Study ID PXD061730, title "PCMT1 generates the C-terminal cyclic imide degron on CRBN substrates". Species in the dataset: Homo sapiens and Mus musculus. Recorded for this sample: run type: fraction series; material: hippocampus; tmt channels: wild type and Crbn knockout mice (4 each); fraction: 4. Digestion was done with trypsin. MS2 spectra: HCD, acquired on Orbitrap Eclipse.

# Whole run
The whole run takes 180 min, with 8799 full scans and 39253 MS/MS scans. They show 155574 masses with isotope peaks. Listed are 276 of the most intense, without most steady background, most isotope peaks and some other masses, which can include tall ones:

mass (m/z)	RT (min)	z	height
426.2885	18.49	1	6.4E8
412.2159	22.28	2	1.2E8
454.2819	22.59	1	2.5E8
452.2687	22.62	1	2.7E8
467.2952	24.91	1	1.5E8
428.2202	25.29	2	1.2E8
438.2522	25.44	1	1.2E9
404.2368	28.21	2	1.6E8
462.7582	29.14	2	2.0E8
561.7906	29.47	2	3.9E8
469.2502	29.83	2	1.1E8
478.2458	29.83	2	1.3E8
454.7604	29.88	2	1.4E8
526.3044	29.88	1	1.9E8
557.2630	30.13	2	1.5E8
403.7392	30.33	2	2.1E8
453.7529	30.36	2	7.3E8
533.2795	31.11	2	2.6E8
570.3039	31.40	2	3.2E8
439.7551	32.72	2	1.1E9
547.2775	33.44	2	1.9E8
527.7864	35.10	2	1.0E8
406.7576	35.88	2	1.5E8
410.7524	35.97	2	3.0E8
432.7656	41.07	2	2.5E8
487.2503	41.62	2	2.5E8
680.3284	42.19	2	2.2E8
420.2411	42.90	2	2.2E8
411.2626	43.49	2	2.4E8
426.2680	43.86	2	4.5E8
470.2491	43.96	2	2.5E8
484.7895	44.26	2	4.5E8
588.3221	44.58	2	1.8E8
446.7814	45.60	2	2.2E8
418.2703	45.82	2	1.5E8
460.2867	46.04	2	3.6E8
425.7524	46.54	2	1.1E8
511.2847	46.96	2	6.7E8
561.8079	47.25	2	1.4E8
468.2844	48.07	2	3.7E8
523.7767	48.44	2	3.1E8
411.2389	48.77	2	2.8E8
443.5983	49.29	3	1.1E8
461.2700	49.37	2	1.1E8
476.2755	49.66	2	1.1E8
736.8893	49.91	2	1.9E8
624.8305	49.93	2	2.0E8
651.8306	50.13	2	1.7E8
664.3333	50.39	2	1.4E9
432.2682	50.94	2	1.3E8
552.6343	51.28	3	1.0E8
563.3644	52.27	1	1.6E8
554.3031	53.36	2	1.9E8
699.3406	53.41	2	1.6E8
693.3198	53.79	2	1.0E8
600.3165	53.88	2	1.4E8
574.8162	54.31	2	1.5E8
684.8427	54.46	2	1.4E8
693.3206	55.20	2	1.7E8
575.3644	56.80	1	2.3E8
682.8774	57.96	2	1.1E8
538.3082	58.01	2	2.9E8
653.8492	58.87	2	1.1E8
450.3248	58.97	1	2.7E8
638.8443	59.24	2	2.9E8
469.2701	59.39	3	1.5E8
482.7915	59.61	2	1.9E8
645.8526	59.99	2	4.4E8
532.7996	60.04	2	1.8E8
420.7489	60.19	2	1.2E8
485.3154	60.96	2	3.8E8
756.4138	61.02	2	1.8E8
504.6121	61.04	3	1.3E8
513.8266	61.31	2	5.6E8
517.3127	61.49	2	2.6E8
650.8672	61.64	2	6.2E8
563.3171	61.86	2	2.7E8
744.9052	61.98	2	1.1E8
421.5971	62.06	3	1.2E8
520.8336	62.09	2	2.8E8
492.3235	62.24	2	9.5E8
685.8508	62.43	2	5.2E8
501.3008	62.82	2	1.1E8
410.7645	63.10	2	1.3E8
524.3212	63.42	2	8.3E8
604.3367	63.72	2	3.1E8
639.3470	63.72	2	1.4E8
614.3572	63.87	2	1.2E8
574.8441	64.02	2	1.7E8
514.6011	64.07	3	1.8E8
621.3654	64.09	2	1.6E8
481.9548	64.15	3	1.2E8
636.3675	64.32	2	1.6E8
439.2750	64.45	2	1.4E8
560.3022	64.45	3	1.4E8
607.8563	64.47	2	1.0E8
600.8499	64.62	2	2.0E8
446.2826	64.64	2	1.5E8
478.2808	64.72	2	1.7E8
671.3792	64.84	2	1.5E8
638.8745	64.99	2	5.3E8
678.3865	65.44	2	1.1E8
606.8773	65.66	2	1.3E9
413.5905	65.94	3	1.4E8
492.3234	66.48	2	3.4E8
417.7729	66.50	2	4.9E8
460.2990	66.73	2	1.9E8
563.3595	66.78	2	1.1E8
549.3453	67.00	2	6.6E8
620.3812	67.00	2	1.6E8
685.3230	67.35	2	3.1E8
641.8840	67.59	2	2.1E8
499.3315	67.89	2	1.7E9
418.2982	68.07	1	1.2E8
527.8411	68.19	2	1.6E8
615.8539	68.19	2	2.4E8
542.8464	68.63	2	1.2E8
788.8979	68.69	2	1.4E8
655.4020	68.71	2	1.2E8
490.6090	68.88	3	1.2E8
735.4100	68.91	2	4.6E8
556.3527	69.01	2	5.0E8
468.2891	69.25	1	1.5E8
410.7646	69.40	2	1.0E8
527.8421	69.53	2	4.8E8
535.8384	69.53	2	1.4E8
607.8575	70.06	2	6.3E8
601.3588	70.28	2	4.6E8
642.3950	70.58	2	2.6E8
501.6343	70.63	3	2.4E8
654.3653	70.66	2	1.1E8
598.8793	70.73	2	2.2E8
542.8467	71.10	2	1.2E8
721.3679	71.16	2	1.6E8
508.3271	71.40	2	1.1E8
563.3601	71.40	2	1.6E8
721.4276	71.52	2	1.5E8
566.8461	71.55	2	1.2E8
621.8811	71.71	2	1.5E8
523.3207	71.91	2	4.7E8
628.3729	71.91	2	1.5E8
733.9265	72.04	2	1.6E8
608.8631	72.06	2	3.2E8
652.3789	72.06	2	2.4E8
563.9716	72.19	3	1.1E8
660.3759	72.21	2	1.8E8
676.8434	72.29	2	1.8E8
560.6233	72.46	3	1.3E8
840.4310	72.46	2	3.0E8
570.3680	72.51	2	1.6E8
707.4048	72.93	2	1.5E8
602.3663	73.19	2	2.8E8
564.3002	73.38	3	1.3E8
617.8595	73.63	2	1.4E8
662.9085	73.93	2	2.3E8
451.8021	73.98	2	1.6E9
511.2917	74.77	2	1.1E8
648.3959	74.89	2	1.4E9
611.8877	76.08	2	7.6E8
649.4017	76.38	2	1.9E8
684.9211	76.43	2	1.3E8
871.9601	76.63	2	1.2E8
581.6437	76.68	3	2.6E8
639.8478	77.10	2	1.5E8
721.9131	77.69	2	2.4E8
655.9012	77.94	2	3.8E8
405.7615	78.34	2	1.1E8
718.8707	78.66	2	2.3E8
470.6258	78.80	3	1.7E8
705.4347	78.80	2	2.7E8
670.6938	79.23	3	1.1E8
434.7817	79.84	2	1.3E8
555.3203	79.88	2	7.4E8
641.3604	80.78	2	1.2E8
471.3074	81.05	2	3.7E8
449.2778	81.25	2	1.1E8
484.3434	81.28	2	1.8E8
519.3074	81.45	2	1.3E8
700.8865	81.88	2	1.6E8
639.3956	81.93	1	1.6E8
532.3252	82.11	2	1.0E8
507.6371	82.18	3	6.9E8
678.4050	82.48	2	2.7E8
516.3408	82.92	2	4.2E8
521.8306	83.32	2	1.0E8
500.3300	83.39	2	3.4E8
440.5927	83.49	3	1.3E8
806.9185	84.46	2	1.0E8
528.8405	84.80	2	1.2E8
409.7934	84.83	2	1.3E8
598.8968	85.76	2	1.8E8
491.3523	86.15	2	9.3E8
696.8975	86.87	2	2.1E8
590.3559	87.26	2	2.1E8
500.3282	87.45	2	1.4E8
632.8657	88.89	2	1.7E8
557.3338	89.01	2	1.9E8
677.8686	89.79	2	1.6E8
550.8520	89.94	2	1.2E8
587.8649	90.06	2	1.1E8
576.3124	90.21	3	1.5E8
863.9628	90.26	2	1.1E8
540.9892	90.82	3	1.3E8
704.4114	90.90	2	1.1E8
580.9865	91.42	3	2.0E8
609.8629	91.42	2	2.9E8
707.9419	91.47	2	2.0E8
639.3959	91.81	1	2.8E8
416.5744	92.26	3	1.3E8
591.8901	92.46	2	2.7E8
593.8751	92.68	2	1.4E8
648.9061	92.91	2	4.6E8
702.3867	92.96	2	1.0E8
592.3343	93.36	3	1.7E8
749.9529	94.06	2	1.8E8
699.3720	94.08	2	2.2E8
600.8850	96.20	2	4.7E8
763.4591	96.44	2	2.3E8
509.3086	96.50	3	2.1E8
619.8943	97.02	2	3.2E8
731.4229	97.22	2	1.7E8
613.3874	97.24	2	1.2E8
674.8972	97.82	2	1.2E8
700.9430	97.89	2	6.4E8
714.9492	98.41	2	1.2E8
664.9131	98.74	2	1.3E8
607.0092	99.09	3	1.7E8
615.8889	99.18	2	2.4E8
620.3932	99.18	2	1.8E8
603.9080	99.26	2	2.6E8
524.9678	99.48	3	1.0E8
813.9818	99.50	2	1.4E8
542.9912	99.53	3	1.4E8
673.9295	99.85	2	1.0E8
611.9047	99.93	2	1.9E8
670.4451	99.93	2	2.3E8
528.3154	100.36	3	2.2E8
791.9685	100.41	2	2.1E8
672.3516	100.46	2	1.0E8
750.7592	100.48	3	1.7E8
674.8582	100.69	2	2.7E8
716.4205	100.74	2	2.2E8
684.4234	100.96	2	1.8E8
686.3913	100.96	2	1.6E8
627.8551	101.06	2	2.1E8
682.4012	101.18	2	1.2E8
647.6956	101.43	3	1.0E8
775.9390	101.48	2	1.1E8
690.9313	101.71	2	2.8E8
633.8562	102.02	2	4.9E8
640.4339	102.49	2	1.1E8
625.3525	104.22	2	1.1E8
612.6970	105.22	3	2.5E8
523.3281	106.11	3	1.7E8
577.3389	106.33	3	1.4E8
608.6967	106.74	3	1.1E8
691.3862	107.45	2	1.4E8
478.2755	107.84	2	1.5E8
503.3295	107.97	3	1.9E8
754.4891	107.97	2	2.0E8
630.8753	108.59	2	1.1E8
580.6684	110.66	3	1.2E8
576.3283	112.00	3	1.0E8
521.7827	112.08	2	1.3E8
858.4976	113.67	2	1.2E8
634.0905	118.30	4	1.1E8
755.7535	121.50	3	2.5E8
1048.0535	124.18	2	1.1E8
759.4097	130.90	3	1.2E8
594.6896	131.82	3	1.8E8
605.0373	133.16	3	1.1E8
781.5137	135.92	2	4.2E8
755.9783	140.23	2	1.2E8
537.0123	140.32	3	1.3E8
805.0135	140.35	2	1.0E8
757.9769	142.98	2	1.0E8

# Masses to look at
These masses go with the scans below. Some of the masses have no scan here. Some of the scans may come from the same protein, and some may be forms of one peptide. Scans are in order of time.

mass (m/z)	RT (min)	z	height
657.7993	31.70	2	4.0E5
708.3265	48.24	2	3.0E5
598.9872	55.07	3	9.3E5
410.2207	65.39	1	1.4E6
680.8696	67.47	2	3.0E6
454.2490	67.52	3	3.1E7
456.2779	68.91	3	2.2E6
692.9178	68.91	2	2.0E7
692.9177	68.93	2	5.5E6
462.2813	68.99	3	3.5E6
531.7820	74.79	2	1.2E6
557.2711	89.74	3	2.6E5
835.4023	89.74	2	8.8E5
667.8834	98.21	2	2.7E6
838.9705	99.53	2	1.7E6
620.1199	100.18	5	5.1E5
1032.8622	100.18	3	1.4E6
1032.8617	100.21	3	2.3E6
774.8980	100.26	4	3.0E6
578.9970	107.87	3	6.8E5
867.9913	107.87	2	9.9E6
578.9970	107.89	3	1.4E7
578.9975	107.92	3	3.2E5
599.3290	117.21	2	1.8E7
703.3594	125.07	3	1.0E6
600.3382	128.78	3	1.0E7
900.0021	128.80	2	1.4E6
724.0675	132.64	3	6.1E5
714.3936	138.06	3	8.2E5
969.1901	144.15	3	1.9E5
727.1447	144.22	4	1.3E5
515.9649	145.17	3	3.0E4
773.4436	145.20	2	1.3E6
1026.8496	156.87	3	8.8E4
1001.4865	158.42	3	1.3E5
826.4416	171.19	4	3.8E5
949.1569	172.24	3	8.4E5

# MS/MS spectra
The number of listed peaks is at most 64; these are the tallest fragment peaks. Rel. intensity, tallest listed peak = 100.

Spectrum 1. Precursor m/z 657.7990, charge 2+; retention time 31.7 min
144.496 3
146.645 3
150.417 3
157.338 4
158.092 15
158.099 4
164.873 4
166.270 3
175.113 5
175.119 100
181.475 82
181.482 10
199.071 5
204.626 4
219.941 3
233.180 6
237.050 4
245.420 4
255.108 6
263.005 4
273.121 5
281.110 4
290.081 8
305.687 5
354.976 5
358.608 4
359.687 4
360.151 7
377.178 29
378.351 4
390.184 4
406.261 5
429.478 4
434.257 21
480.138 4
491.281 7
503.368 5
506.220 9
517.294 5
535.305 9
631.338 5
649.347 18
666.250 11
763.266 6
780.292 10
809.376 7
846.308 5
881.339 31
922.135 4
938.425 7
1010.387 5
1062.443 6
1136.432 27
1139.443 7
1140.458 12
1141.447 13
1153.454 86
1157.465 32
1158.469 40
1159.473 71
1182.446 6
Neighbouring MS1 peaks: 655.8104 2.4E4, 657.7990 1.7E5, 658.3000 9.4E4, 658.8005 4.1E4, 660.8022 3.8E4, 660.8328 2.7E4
Best candidate: [+304.2071]-ETNC[+57.0215]ESDR
How sure: 99%
Peak assignments:
mz,ion
158.092,y1-17
175.119,y1
273.121,y2-17
360.151,y3-17
377.178,y3
406.261,a1
434.257,b1
506.220,y4
517.294,b2-18
535.305,b2
631.338,b3-18
649.347,b3
666.250,y5
763.266,y6-17
780.292,y6
809.376,b4
881.339,y7
938.425,b5

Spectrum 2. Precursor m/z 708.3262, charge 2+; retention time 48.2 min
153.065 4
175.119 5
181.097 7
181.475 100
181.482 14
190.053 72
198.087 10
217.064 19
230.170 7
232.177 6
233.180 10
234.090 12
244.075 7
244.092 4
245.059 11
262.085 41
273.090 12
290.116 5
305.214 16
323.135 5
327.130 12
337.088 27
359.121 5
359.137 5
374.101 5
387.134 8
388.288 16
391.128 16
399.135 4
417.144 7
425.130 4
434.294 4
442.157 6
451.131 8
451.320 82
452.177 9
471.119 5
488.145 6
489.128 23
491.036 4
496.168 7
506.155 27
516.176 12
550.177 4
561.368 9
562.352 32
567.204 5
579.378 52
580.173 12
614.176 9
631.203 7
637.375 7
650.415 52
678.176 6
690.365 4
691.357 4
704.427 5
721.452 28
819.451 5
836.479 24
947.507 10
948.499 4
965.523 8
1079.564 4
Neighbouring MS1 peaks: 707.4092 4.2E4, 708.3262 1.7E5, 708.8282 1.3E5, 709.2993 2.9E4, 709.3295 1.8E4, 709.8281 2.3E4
Best candidate: [+42.0106]-M[+15.9949]M[+15.9949]NEDAAQK[+304.2071]
How sure: 99%
Peak assignments:
mz,ion
190.053,b1
234.090,internal-M[+15.9949]N-28
244.092,internal-NE
262.085,internal-M[+15.9949]N
273.090,b2-64
305.214,tag ion
337.088,b2
359.121,internal-NED
387.134,b3-64
391.128,internal-M[+15.9949]NE
434.294,y1-17
451.131,b3
451.320,y1
506.155,internal-M[+15.9949]NED
516.176,b4-64
561.368,y2-18
562.352,y2-17
579.378,y2
580.173,b4
631.203,b5-64
650.415,y3
678.176,b5-17
704.427,y4-17
721.452,y4
819.451,y5-17
836.479,y5
947.507,y6-18
948.499,y6-17
965.523,y6
1079.564,y7

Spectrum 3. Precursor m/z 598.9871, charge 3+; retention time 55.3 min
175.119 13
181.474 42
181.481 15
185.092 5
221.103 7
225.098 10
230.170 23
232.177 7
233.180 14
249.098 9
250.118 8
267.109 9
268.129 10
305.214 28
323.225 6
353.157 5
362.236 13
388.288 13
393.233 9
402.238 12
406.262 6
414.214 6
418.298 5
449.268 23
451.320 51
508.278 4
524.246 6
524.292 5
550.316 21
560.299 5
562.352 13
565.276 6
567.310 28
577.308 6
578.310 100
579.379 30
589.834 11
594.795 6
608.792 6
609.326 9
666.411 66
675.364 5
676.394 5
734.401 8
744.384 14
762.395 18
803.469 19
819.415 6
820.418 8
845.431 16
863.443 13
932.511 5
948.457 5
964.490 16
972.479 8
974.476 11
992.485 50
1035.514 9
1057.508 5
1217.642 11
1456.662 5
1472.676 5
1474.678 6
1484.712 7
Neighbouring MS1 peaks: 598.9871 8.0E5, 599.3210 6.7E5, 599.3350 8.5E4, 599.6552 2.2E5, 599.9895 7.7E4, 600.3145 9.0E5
Best candidate: [+304.2071]-GSEPSTEHSQK[+304.2071]
How sure: 99%
Peak assignments:
mz,ion
185.092,internal-PS
225.098,internal-HS
249.098,internal-EH-18
267.109,internal-EH
305.214,tag ion
353.157,internal-HSQ
362.236,b1
393.233,y4-18^2+
402.238,y4^2+
449.268,b2
451.320,y1
508.278,y6-18^2+
550.316,a3
560.299,b3-18
562.352,y2-17
565.276,b8^2+
578.310,b3
579.379,y2
608.792,b9^2+
609.326,y8^2+
666.411,y3
675.364,b4
734.401,a5
744.384,b5-18
762.395,b5
803.469,y4
845.431,b6-18
863.443,b6
932.511,y5
964.490,a7
974.476,b7-18
992.485,b7
1217.642,y8

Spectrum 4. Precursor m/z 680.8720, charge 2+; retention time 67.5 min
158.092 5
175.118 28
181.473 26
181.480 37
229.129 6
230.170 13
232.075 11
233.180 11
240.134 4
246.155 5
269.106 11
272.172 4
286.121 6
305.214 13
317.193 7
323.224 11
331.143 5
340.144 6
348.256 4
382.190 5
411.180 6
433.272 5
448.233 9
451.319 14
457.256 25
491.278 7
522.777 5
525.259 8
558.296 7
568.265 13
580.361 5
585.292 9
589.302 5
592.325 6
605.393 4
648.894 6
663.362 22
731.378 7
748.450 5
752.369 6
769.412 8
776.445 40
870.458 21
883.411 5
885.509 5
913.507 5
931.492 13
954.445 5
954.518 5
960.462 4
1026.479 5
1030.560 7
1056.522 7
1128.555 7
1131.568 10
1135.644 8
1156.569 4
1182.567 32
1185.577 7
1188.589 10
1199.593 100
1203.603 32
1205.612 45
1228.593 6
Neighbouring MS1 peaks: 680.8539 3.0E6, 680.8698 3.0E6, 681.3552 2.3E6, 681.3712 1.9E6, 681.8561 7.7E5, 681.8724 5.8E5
Best candidate: [+304.2071]-GETALHMAAR
How sure: 99%
Peak assignments:
mz,ion
158.092,y1-17
175.118,y1
229.129,y2-17
246.155,y2
305.214,tag ion
317.193,y3
340.144,internal-HMA
382.190,internal-LHM
411.180,internal-HMAA
448.233,y4
457.256,b6^2+
491.278,b2
522.777,b7^2+
558.296,b8^2+
568.265,y5-17
585.292,y5
592.325,b3
663.362,b4
748.450,a5
769.412,y7
776.445,b5
870.458,y8
885.509,a6
913.507,b6

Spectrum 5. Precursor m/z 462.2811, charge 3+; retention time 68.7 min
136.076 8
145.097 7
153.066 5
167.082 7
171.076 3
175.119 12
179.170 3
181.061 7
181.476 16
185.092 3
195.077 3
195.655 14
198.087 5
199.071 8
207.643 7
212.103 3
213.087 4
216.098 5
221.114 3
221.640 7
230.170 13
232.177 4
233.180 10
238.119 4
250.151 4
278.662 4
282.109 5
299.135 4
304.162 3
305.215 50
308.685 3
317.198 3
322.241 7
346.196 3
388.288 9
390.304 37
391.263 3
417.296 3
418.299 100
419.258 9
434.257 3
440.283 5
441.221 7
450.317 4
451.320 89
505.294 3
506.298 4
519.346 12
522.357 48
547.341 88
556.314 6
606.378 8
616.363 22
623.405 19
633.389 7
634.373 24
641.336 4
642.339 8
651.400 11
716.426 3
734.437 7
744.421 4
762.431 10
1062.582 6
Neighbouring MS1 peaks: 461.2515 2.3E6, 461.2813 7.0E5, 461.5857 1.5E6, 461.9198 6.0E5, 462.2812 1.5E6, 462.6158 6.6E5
Best candidate: [+304.2071]-IESQTAK[+304.2071]
How sure: 98%
Peak assignments:
mz,ion
198.087,internal-SQ-18
216.098,internal-SQ
305.215,tag ion
390.304,a1
418.299,b1
451.320,y1
519.346,a2
522.357,y2
547.341,b2
606.378,a3
616.363,b3-18
623.405,y3
634.373,b3
734.437,y4-17
744.421,b4-18
762.431,b4

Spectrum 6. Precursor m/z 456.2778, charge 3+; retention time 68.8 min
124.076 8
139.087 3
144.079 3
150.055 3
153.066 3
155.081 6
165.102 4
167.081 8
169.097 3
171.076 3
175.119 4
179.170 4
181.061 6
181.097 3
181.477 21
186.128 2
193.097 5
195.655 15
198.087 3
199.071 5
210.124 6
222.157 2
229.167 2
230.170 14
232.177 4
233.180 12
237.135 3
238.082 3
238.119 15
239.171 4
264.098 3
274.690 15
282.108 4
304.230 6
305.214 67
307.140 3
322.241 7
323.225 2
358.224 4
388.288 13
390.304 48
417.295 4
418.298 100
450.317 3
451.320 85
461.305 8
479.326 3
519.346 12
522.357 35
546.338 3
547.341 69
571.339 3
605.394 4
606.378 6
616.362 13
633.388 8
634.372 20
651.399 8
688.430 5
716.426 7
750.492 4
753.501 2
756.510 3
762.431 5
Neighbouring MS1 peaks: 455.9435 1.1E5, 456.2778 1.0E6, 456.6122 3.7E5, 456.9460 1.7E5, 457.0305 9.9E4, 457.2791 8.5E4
Against scan 5, the neutral mass is about 18.01 Da lighter. Recurring here: scan 5's b1, b2, b3, b4, y1 and y2. Moved by the same mass: that scan's y3 to 605.394.
Best candidate: [+304.2071]-IESQT[-18.0106]AK[+304.2071]
How sure: 90%
Peak assignments:
mz,ion
155.081,internal-T[-18.0106]A
305.214,tag ion
358.224,y4-18^2+
390.304,a1
418.298,b1
451.320,y1
519.346,a2
522.357,y2
547.341,b2
605.394,y3
606.378,a3
616.362,b3-18
634.372,b3
716.426,y4-17
762.431,b4

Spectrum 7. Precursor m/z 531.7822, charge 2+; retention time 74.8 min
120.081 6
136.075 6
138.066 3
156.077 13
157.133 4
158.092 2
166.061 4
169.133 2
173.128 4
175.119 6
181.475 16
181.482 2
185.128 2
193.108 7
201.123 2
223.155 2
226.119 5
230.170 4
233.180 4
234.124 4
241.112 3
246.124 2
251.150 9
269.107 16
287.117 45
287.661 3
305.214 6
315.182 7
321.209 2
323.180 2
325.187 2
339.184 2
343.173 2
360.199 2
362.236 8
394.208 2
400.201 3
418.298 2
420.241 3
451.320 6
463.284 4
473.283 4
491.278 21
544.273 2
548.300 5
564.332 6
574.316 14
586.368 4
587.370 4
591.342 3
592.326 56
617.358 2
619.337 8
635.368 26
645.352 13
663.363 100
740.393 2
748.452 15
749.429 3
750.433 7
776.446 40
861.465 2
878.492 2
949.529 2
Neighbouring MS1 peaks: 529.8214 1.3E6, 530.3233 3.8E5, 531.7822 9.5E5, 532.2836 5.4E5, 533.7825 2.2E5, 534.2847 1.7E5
Against scan 4, the neutral mass is about 298.18 Da lighter. The peaks in common include scan 4's b2, b3, b4 and b5. Shifted by that mass: that scan's y5 to 287.117 (y2 here).
Best candidate: [+304.2071]-GETALHM
How sure: 90%
Peak assignments:
mz,ion
157.133,internal-AL-28
185.128,internal-AL
223.155,internal-LH-28
251.150,internal-LH
269.107,y2-18
287.117,y2
305.214,tag ion
362.236,b1
400.201,y3
463.284,a2
491.278,b2
564.332,a3
574.316,b3-18
592.326,b3
635.368,a4
645.352,b4-18
663.363,b4
748.452,a5
776.446,b5

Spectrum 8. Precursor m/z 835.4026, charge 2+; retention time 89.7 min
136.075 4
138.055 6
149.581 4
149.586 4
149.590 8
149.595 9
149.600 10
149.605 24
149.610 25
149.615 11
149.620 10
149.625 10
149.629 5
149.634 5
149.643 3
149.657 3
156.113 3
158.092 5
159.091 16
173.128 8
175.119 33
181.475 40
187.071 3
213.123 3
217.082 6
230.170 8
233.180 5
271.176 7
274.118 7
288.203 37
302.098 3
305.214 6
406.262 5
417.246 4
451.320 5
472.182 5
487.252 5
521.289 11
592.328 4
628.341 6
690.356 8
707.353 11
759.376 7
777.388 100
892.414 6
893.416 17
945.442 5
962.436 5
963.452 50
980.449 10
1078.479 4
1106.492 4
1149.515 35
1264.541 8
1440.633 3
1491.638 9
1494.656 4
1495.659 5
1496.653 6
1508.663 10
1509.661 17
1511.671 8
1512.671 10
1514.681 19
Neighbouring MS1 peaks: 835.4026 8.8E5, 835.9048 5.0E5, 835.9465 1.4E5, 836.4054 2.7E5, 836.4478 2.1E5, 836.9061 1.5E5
Best candidate: [+304.2071]-TDADADSWSEIR
How sure: 99%
Peak assignments:
mz,ion
158.092,y1-17
159.091,W immonium
175.119,y1
187.071,internal-DA
217.082,internal-SE
271.176,y2-17
274.118,internal-SW
288.203,y2
302.098,internal-DAD
305.214,tag ion
406.262,b1
417.246,y3
487.252,y4-17
521.289,b2
592.328,b3
690.356,y5
707.353,b4
759.376,y6-18
777.388,y6
892.414,y7
893.416,b6
945.442,y8-18
962.436,b7-18
963.452,y8
980.449,b7
1078.479,y9
1149.515,y10
1264.541,y11

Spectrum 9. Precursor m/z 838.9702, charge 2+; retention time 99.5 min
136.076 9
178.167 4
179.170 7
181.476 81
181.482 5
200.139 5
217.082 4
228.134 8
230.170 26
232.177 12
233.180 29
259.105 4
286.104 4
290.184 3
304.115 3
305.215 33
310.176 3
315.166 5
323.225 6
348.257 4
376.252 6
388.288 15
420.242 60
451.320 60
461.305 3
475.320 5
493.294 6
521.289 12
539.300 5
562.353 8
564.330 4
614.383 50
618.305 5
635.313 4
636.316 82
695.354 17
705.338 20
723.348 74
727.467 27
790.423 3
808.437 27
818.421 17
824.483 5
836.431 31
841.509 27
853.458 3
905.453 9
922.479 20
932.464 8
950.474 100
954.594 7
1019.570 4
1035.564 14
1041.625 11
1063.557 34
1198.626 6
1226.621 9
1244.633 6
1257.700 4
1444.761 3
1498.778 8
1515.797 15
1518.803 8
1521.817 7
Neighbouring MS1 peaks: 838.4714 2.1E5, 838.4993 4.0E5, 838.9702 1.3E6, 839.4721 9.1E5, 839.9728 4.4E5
Best candidate: [+304.2071]-DTDSINLYK[+304.2071]
How sure: 99%
Peak assignments:
mz,ion
136.076,Y immonium
200.139,internal-IN-28
217.082,internal-TD
228.134,internal-IN
286.104,internal-TDS-18
304.115,internal-TDS
305.215,tag ion
315.166,internal-SIN
420.242,b1
451.320,y1
493.294,a2
521.289,b2
614.383,y2
618.305,b3-18
636.316,b3
695.354,a4
705.338,b4-18
723.348,b4
727.467,y3
808.437,a5
818.421,b5-18
824.483,y4-17
836.431,b5
841.509,y4
922.479,a6
932.464,b6-18
950.474,b6
954.594,y5
1035.564,a7
1041.625,y6
1063.557,b7
1198.626,a8
1226.621,b8
1257.700,y8

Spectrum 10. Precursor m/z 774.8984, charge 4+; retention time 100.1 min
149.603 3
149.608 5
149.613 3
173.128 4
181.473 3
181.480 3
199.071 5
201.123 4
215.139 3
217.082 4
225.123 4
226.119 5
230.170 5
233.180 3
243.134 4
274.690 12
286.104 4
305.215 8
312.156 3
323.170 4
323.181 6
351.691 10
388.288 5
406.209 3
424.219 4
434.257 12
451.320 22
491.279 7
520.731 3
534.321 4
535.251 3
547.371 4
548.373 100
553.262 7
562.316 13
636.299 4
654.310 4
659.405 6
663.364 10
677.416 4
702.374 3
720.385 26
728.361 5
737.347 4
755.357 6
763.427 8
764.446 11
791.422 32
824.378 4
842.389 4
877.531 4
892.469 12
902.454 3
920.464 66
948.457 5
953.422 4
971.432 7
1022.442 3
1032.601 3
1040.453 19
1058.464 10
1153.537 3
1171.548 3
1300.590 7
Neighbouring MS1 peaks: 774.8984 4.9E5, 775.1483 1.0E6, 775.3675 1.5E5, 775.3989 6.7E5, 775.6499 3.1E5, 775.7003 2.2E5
Best candidate: [+304.2071]-EGATGAEPPQTETTSESLELSEPK[+304.2071]
How sure: 99%
Peak assignments:
mz,ion
173.128,internal-SL-28
199.071,internal-SE-18
201.123,internal-SL
215.139,internal-LE-28
217.082,internal-SE
225.123,internal-LE-18
226.119,internal-PQ
243.134,internal-LE
274.690,y2^2+
305.215,tag ion
323.170,internal-PPQ
424.219,internal-PPQT
434.257,b1
451.320,y1
491.279,b2
534.321,a3
548.373,y2
553.262,internal-PPQTE
562.316,b3
654.310,internal-PPQTET
659.405,y3-18
663.364,b4
677.416,y3
702.374,b5-18
720.385,b5
763.427,a6
764.446,y4
791.422,b6
877.531,y5
892.469,a7
902.454,b7-18
920.464,b7

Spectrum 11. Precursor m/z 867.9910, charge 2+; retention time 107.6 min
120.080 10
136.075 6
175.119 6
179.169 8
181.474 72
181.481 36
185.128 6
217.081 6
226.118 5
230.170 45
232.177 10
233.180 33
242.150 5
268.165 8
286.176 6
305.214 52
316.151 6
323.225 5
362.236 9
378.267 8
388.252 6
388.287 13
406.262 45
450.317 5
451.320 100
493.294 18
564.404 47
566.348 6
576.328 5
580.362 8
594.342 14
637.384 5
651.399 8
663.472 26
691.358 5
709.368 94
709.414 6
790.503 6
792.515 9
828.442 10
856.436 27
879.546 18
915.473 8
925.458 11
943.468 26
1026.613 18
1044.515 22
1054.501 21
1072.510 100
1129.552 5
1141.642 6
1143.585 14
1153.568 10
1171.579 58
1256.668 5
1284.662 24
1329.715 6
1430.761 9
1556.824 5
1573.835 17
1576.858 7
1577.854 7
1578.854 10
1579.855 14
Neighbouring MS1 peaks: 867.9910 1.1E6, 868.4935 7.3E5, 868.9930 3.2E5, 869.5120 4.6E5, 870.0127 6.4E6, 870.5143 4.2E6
Best candidate: [+304.2071]-TSTDFSEVIK[+304.2071]
How sure: 99%
Peak assignments:
mz,ion
120.080,F immonium
217.081,internal-TD
305.214,tag ion
316.151,internal-SEV
378.267,a1
406.262,b1
451.320,y1
493.294,b2
564.404,y2
566.348,a3
576.328,b3-18
594.342,b3
663.472,y3
691.358,b4-18
709.368,b4
792.515,y4
828.442,a5
856.436,b5
879.546,y5
915.473,a6
925.458,b6-18
943.468,b6
1026.613,y6
1044.515,a7
1054.501,b7-18
1072.510,b7
1141.642,y7
1143.585,a8
1153.568,b8-18
1171.579,b8
1256.668,a9
1284.662,b9
1329.715,y9

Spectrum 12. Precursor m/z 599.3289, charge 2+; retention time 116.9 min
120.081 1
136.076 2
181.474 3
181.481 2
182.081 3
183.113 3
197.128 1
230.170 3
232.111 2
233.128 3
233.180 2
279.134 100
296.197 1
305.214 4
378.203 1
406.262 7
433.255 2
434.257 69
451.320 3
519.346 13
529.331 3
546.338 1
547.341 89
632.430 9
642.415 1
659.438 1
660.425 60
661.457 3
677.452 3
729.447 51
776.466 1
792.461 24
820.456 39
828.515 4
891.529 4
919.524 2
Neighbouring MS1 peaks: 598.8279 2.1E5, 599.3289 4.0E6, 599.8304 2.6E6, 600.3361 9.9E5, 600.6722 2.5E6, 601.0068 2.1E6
Best candidate: [+304.2071]-EIIC[+57.0215]VPY
How sure: 85%
Alternative assignments: [+304.2071]-ELIC[+57.0215]VPY [10%]
I/L variants: identical fragment masses.
Peak assignments for the first candidate:
mz,ion
136.076,Y immonium
182.081,y1
197.128,internal-VP
279.134,y2
305.214,tag ion
378.203,y3
406.262,a1
434.257,b1
519.346,a2
529.331,b2-18
547.341,b2
632.430,a3
642.415,b3-18
660.425,b3
792.461,a4
820.456,b4
891.529,a5
919.524,b5

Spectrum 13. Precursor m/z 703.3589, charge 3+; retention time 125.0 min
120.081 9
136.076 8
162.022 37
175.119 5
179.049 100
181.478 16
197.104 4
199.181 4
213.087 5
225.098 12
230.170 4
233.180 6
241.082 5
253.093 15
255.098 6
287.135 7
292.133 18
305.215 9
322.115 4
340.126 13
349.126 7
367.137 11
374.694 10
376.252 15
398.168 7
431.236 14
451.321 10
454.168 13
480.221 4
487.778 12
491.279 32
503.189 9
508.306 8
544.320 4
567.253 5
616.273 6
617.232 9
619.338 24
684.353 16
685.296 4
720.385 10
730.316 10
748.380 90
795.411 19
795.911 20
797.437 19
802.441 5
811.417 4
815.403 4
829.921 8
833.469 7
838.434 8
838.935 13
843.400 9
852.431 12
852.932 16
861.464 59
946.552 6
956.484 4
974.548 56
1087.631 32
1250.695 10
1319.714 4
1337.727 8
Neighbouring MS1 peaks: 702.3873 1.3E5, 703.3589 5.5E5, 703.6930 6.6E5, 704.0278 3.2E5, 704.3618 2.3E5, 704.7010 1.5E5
Best candidate: [+304.2071]-ADQELLLYSHDNIIC[+57.0215]
How sure: 99%
Peak assignments:
mz,ion
136.076,Y immonium
179.049,y1
197.104,internal-SH-28
225.098,internal-SH
253.093,internal-HD
292.133,y2
305.215,tag ion
322.115,internal-SHD-18
340.126,internal-SHD
367.137,internal-HDN
376.252,b1
454.168,internal-SHDN
480.221,internal-HDNI
491.279,b2
503.189,internal-YSHD
616.273,y5-18
619.338,b3
720.385,a4
748.380,b4
795.411,b11^2+
795.911,b11^2+ isotope
833.469,a5
852.431,b12^2+
852.932,b12^2+ isotope
861.464,b5
946.552,a6
974.548,b6
1087.631,b7
1250.695,b8
1319.714,b9-18
1337.727,b9

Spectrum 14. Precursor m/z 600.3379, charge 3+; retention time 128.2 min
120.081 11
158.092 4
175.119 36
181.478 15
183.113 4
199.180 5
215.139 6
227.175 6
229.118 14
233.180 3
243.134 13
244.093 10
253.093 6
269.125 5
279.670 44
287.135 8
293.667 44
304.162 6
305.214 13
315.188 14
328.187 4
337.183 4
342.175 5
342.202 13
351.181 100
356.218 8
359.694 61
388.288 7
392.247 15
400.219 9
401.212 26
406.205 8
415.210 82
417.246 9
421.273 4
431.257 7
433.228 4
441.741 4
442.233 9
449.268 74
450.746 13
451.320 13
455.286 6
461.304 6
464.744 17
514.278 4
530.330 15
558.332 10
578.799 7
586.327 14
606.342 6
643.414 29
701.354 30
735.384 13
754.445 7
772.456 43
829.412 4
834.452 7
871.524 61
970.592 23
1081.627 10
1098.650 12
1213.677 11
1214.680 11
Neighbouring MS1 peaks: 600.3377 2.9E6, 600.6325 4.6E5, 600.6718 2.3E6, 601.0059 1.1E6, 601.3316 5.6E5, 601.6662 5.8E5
Best candidate: [+304.2071]-SGHDQVVELLLER
How sure: 99%
Peak assignments:
mz,ion
158.092,y1-17
175.119,y1
199.180,internal-LL-28
215.139,internal-EL-28
227.175,internal-LL
229.118,internal-VE
243.134,internal-EL
244.093,internal-DQ
253.093,internal-HD
287.135,y2-17
293.667,b3^2+
304.162,y2
305.214,tag ion
328.187,internal-VVE
342.175,b4-18^2+
342.202,internal-VEL
351.181,b4^2+
356.218,internal-ELL
392.247,b1
400.219,y3-17
406.205,b5-18^2+
415.210,b5^2+
417.246,y3
421.273,a2
431.257,b2-18
449.268,b2
455.286,internal-VELL
464.744,b6^2+
514.278,b7^2+
530.330,y4
558.332,a3
578.799,b8^2+
586.327,b3
643.414,y5
701.354,b4
754.445,y6-18
772.456,y6
829.412,b5
871.524,y7
970.592,y8
1081.627,y9-17
1098.650,y9
1213.677,y10
1214.680,y10 isotope

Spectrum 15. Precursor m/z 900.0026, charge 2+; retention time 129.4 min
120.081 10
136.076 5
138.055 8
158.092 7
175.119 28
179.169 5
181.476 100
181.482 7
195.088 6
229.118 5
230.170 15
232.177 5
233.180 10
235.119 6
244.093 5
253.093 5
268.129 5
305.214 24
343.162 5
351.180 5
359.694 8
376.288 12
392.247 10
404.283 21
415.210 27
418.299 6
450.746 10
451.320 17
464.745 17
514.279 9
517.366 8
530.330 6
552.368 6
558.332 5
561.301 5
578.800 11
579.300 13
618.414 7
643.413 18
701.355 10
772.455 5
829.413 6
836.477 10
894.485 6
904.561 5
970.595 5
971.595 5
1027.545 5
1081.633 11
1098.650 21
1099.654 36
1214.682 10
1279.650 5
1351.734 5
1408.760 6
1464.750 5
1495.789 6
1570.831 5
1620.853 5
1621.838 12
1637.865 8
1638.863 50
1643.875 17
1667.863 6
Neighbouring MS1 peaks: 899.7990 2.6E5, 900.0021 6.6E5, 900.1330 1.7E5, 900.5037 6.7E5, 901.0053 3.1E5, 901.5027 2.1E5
The same neutral mass as scan 14, at another charge. Shared peaks include that scan's b7^2+, b8^2+, y1, y4, y5, y6, y8 and y9.
Best candidate: [+304.2071]-SGHDQVVELLLER
How sure: 99%
Peak assignments:
mz,ion
158.092,y1-17
175.119,y1
305.214,tag ion
343.162,internal-DQV
392.247,b1
464.745,b6^2+
514.279,b7^2+
530.330,y4
558.332,a3
578.800,b8^2+
579.300,b8^2+ isotope
643.413,y5
701.355,b4
772.455,y6
829.413,b5
970.595,y8
971.595,y8 isotope
1027.545,b7
1081.633,y9-17
1098.650,y9

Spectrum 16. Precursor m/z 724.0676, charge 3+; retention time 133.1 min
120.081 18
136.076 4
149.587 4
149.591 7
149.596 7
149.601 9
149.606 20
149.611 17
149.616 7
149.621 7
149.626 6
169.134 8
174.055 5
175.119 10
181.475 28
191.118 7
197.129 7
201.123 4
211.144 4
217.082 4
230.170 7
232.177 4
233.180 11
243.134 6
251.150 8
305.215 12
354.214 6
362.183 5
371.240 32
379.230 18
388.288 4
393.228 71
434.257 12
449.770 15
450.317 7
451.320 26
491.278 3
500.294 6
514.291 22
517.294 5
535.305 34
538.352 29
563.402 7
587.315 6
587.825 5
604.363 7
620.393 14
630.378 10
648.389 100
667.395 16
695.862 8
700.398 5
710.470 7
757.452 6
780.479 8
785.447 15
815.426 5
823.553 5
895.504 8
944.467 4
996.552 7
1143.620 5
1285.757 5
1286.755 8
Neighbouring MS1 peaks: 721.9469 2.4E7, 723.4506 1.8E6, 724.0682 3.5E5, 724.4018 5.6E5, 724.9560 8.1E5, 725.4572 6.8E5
Best candidate: [+304.2071]-ETLHLEFTDLESK[+304.2071]
How sure: 99%
Peak assignments:
mz,ion
120.081,F immonium
217.082,internal-TD
243.134,internal-LE
251.150,internal-LH
305.215,tag ion
393.228,b4^2+
434.257,b1
449.770,b5^2+
451.320,y1
514.291,b6^2+
517.294,b2-18
535.305,b2
538.352,y2
587.825,b7^2+
620.393,a3
630.378,b3-18
648.389,b3
667.395,y3
695.862,b9^2+
757.452,a4
780.479,y4
785.447,b4
895.504,y5
996.552,y6
1143.620,y7

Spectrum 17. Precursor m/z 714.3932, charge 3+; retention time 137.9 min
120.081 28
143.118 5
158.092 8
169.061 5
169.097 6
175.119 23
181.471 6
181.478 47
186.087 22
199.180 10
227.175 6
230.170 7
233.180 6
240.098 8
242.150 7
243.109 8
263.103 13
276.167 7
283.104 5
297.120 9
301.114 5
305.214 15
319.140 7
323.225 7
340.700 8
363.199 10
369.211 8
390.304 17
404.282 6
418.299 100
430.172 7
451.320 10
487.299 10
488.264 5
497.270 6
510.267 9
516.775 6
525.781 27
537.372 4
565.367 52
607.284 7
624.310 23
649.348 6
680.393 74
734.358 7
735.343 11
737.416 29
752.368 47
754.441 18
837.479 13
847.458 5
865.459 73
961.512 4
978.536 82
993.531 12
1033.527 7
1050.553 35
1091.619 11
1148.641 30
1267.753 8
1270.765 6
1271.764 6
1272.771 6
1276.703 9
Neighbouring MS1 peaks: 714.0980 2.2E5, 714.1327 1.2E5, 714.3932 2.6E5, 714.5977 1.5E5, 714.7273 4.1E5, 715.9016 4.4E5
Best candidate: [+304.2071]-LFN[+0.9840]GQQGIIIQNFSTR
How sure: 99%
Peak assignments:
mz,ion
120.081,F immonium
158.092,y1-17
175.119,y1
186.087,internal-GQ
199.180,internal-II-28
227.175,internal-II
242.150,internal-IQ
243.109,internal-QN
263.103,internal-FN[+0.9840]
276.167,y2
301.114,internal-N[+0.9840]GQ
305.214,tag ion
363.199,y3
390.304,a1
418.299,b1
510.267,y4
537.372,a2
565.367,b2
607.284,y5-17
624.310,y5
680.393,b3
734.358,y6-18
735.343,y6-17
737.416,b4
752.368,y6
847.458,b5-18
961.512,y8-17
978.536,y8
993.531,b6
1033.527,b7-17
1050.553,b7
1091.619,y9
1148.641,y10

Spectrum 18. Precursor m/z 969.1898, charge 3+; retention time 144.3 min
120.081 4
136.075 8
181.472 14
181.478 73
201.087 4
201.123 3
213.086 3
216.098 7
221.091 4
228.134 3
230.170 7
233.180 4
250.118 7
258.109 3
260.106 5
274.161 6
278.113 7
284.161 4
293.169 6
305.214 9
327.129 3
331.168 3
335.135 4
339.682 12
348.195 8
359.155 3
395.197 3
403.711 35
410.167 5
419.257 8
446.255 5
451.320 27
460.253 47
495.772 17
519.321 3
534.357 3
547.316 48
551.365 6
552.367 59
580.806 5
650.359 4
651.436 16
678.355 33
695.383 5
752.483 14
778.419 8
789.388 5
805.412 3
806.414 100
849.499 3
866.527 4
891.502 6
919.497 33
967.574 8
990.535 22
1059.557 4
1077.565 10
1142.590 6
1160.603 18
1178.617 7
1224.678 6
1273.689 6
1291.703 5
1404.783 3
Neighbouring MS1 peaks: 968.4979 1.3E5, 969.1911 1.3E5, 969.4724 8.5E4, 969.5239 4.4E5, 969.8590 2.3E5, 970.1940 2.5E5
Best candidate: [+304.2071]-NQMQIASTLLNYGAETNTVTK[+304.2071]
How sure: 99%
Peak assignments:
mz,ion
136.075,Y immonium
201.087,internal-AE
201.123,internal-TV
216.098,internal-TN
221.091,internal-YG
228.134,internal-LN
250.118,internal-NY-28
258.109,internal-GAE
260.106,internal-QM
278.113,internal-NY
305.214,tag ion
335.135,internal-NYG
359.155,internal-GAET
419.257,b1
451.320,y1
519.321,a2
534.357,y2-18
547.316,b2
552.367,y2
650.359,a3
651.436,y3
678.355,b3
752.483,y4
778.419,a4
789.388,b4-17
806.414,b4
849.499,y5-17
866.527,y5
891.502,a5
919.497,b5
967.574,y6
990.535,b6
1059.557,b7-18
1077.565,b7
1160.603,b8-18
1178.617,b8
1224.678,y9
1273.689,b9-18
1291.703,b9
1404.783,b10

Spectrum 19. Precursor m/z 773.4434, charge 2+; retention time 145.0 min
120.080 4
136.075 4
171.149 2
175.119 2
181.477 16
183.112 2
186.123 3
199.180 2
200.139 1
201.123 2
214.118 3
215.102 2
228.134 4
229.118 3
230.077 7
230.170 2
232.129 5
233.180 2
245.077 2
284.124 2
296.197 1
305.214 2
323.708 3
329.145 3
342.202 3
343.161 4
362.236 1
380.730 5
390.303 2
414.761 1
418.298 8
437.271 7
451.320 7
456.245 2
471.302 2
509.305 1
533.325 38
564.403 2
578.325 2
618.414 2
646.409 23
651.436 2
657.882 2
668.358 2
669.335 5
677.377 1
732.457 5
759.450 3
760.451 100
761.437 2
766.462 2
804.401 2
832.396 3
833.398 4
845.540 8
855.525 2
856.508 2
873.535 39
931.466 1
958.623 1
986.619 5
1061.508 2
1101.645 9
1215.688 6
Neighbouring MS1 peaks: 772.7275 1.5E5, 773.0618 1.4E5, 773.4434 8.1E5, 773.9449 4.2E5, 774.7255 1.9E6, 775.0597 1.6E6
Best candidate: [+304.2071]-LDINLLDNVVN
How sure: 99%
Peak assignments:
mz,ion
200.139,internal-IN-28
201.123,internal-DI-28
214.118,y2-18
215.102,y2-17
228.134,internal-IN
229.118,internal-DI
230.077,internal-DN
232.129,y2
305.214,tag ion
329.145,internal-DNV
342.202,internal-LLD
343.161,internal-DIN
390.303,a1
418.298,b1
456.245,internal-DINL
533.325,b2
618.414,a3
646.409,b3
732.457,a4
760.451,b4
845.540,a5
855.525,b5-18
856.508,b5-17
873.535,b5
958.623,a6
986.619,b6
1101.645,b7
1215.688,b8

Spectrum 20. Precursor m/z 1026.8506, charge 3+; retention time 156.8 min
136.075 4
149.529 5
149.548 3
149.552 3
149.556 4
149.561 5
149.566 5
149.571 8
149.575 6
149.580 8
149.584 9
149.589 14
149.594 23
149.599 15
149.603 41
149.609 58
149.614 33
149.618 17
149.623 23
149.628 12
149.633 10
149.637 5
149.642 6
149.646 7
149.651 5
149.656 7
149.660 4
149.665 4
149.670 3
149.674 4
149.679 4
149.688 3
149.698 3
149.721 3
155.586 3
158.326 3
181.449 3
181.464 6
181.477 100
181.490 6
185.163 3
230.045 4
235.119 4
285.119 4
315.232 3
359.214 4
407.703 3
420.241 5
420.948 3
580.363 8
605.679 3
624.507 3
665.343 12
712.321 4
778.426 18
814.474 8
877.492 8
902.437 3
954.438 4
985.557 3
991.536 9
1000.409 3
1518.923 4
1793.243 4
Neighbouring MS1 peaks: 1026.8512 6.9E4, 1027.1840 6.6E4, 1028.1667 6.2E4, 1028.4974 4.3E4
Best candidate: [+304.2071]-DSTGLVNYLTDDLN[+0.9840]SYTSPHEK[+304.2071]
How sure: 85%
Peak assignments:
mz,ion
136.075,Y immonium
359.214,y3^2+
420.241,b1
580.363,y2
665.343,b4
778.426,b5
814.474,y4
877.492,b6
991.536,b7

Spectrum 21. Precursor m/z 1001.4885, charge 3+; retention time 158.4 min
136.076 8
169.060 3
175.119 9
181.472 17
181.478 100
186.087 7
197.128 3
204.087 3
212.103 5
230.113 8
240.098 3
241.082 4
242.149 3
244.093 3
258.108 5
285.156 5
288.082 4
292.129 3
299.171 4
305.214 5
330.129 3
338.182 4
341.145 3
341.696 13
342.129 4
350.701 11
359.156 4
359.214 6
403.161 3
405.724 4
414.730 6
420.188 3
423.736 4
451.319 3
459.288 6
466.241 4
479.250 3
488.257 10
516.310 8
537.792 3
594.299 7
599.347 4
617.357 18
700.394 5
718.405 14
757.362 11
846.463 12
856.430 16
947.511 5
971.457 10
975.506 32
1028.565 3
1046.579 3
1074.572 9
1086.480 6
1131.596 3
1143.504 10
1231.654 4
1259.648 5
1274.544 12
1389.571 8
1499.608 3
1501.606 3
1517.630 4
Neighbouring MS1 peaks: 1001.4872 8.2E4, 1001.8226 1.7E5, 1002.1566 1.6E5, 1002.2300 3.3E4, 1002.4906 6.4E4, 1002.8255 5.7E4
Best candidate: [+304.2071]-PGGTTQEVGQLLQDMGDDVYQQYR
How sure: 99%
Peak assignments:
mz,ion
136.076,Y immonium
175.119,y1
186.087,internal-GQ
212.103,internal-TQ-18
230.113,internal-TQ
240.098,internal-QE-18
242.149,internal-QL
244.093,internal-QD
258.108,internal-QE
285.156,internal-VGQ
288.082,internal-GDD
292.129,internal-YQ
299.171,internal-GQL
305.214,tag ion
330.129,internal-DDV
338.182,y2
341.145,internal-TQE-18
359.156,internal-TQE
420.188,internal-YQQ
459.288,b2
466.241,y3
516.310,b3
594.299,y4
599.347,b4-18
617.357,b4
700.394,b5-18
718.405,b5
757.362,y5
846.463,b6
856.430,y6
947.511,a7
971.457,y7
975.506,b7
1046.579,a8
1074.572,b8
1086.480,y8
1131.596,b9
1143.504,y9
1231.654,a10
1259.648,b10
1274.544,y10
1389.571,y11
1499.608,y12-18
1517.630,y12

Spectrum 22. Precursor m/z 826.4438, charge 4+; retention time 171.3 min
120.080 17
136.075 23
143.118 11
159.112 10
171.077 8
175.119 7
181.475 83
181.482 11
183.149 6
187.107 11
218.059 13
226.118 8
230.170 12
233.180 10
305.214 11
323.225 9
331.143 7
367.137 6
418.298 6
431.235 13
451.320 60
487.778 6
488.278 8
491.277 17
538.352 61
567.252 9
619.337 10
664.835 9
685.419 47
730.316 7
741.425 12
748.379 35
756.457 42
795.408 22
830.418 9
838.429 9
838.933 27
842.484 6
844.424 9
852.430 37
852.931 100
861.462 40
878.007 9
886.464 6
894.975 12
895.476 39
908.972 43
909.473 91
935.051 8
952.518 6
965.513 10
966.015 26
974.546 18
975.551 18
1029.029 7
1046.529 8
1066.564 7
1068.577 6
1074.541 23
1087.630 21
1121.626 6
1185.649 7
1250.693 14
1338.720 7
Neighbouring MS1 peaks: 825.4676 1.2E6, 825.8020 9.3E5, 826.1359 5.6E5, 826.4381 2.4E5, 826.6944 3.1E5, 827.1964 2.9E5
Compared with scan 13, the neutral mass is about 1194.69 Da heavier. The peaks in common include that scan's b3, b4, b5, b6, b7, b8, b11^2+ and b12^2+.
Best candidate: [+304.2071]-ADQELLLYSHDNIIC[+57.0215]GITSVAFSK[+304.2071]
How sure: 99%
Peak assignments:
mz,ion
120.080,F immonium
136.075,Y immonium
159.112,internal-SV-28
187.107,internal-SV
218.059,internal-C[+57.0215]G
305.214,tag ion
331.143,internal-IC[+57.0215]G
367.137,internal-HDN
451.320,y1
491.277,b2
538.352,y2
619.337,b3
685.419,y3
748.379,b4
756.457,y4
795.408,b11^2+
852.430,b12^2+
861.462,b5
895.476,y21^3+
908.972,b13^2+
909.473,b13^2+ isotope
965.513,b14^2+
974.546,b6
975.551,b6 isotope
1087.630,b7
1250.693,b8

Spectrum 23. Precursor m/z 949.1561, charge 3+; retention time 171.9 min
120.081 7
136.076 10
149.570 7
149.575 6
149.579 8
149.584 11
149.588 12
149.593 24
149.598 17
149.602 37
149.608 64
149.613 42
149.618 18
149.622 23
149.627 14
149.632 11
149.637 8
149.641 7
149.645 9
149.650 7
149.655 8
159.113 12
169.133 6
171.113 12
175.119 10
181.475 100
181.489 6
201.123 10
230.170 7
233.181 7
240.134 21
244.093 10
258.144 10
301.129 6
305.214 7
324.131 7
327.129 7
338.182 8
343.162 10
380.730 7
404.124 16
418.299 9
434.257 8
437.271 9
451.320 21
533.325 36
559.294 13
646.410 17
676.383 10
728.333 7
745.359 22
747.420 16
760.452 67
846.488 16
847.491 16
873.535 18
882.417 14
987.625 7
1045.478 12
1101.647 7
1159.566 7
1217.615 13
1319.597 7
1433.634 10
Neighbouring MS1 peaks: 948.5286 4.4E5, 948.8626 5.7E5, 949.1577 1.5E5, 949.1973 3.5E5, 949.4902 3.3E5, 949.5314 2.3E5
Compared with scan 19, the neutral mass is about 1299.57 Da heavier. Recurring here: that scan's b1, b2, b3, b4, b5 and b7.
Best candidate: [+304.2071]-LDINLLDNVVNC[+57.0215]LYHGEGAQQR
How sure: 99%
Peak assignments:
mz,ion
136.076,Y immonium
175.119,y1
244.093,internal-GEG
305.214,tag ion
324.131,internal-HGE
343.162,internal-DIN
418.299,b1
533.325,b2
559.294,y5
646.410,b3
728.333,y7-17
745.359,y7
760.452,b4
873.535,b5
882.417,y8
1045.478,y9
1101.647,b7

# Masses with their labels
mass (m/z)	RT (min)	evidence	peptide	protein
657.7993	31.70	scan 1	[+304.2071]-ETNC[+57.0215]ESDR	Huwe1
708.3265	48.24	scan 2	[+42.0106]-M[+15.9949]M[+15.9949]NEDAAQK[+304.2071]	Ank2
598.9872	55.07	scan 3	[+304.2071]-GSEPSTEHSQK[+304.2071]	Ank2
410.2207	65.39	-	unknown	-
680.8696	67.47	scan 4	[+304.2071]-GETALHMAAR	Ank2 (or a close relative)
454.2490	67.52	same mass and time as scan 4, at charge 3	[+304.2071]-GETALHMAAR	Ank2 (or a close relative)
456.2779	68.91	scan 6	[+304.2071]-IESQT[-18.0106]AK[+304.2071]	Ank2
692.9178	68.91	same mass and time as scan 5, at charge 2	[+304.2071]-IESQTAK[+304.2071]	Ank2
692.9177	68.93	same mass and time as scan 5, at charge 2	[+304.2071]-IESQTAK[+304.2071]	Ank2
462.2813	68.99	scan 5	[+304.2071]-IESQTAK[+304.2071]	Ank2
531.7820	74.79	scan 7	[+304.2071]-GETALHM	Ank2 (or a close relative)
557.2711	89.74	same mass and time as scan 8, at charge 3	[+304.2071]-TDADADSWSEIR	Ank2
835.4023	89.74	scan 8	[+304.2071]-TDADADSWSEIR	Ank2
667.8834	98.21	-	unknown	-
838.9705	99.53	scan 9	[+304.2071]-DTDSINLYK[+304.2071]	Xpo1
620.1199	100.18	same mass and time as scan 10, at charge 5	[+304.2071]-EGATGAEPPQTETTSESLELSEPK[+304.2071]	Ank2
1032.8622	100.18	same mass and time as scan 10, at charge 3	[+304.2071]-EGATGAEPPQTETTSESLELSEPK[+304.2071]	Ank2
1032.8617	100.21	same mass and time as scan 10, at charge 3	[+304.2071]-EGATGAEPPQTETTSESLELSEPK[+304.2071]	Ank2
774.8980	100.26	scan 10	[+304.2071]-EGATGAEPPQTETTSESLELSEPK[+304.2071]	Ank2
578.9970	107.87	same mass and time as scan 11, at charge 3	[+304.2071]-TSTDFSEVIK[+304.2071]	Ank2
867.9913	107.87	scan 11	[+304.2071]-TSTDFSEVIK[+304.2071]	Ank2
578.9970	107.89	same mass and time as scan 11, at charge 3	[+304.2071]-TSTDFSEVIK[+304.2071]	Ank2
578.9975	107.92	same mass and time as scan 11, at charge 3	[+304.2071]-TSTDFSEVIK[+304.2071]	Ank2
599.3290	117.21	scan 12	[+304.2071]-EIIC[+57.0215]VPY	Ank2 (or a close relative)
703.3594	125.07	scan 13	[+304.2071]-ADQELLLYSHDNIIC[+57.0215]	Gnb4
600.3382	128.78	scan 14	[+304.2071]-SGHDQVVELLLER	Ank2
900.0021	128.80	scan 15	[+304.2071]-SGHDQVVELLLER	Ank2
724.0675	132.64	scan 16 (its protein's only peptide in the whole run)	[+304.2071]-ETLHLEFTDLESK[+304.2071]	Atg2b (rests on one peptide)
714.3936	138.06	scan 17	[+304.2071]-LFN[+0.9840]GQQGIIIQNFSTR	Negr1
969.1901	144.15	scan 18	[+304.2071]-NQMQIASTLLNYGAETNTVTK[+304.2071]	Ank2
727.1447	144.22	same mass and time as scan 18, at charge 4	[+304.2071]-NQMQIASTLLNYGAETNTVTK[+304.2071]	Ank2
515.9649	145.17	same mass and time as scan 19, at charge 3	[+304.2071]-LDINLLDNVVN	Xpo1
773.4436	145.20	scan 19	[+304.2071]-LDINLLDNVVN	Xpo1
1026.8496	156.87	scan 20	[+304.2071]-DSTGLVNYLTDDLN[+0.9840]SYTSPHEK[+304.2071]	Ank2
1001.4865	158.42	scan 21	[+304.2071]-PGGTTQEVGQLLQDMGDDVYQQYR	Huwe1
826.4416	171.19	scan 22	[+304.2071]-ADQELLLYSHDNIIC[+57.0215]GITSVAFSK[+304.2071]	Gnb4
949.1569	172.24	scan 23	[+304.2071]-LDINLLDNVVNC[+57.0215]LYHGEGAQQR	Xpo1

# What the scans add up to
- Scans 1 and 21: 2 peptides of E3 ubiquitin-protein ligase HUWE1 (Huwe1, Q7TMY8). These scans cover residues 1969-1992 and 3358-3365 of its 4377 residues.
- Scans 2, 3, 4, 5, 6, 7, 8, 10, 11, 12, 14, 15, 18 and 20: 12 peptides of Ankyrin-2 (Ank2, Q8C8R3). These scans cover residues 1-9, 309-321, 464-473, 640-660, 1287-1293, 1598-1619, 2010-2016, 2095-2104, 2262-2272, 2995-3006 and 3106-3129 of its 3898 residues. 3 of the peptides could also come from a close relative.
- Scans 9, 19 and 23: 3 peptides of Exportin-1 (Xpo1, Q6P5F9). These scans cover residues 23-44 and 447-455 of its 1071 residues.
- Scans 13 and 22: 2 peptides of Guanine nucleotide-binding protein subunit beta-4 (Gnb4, P29387). These scans cover residues 257-280 of its 340 residues.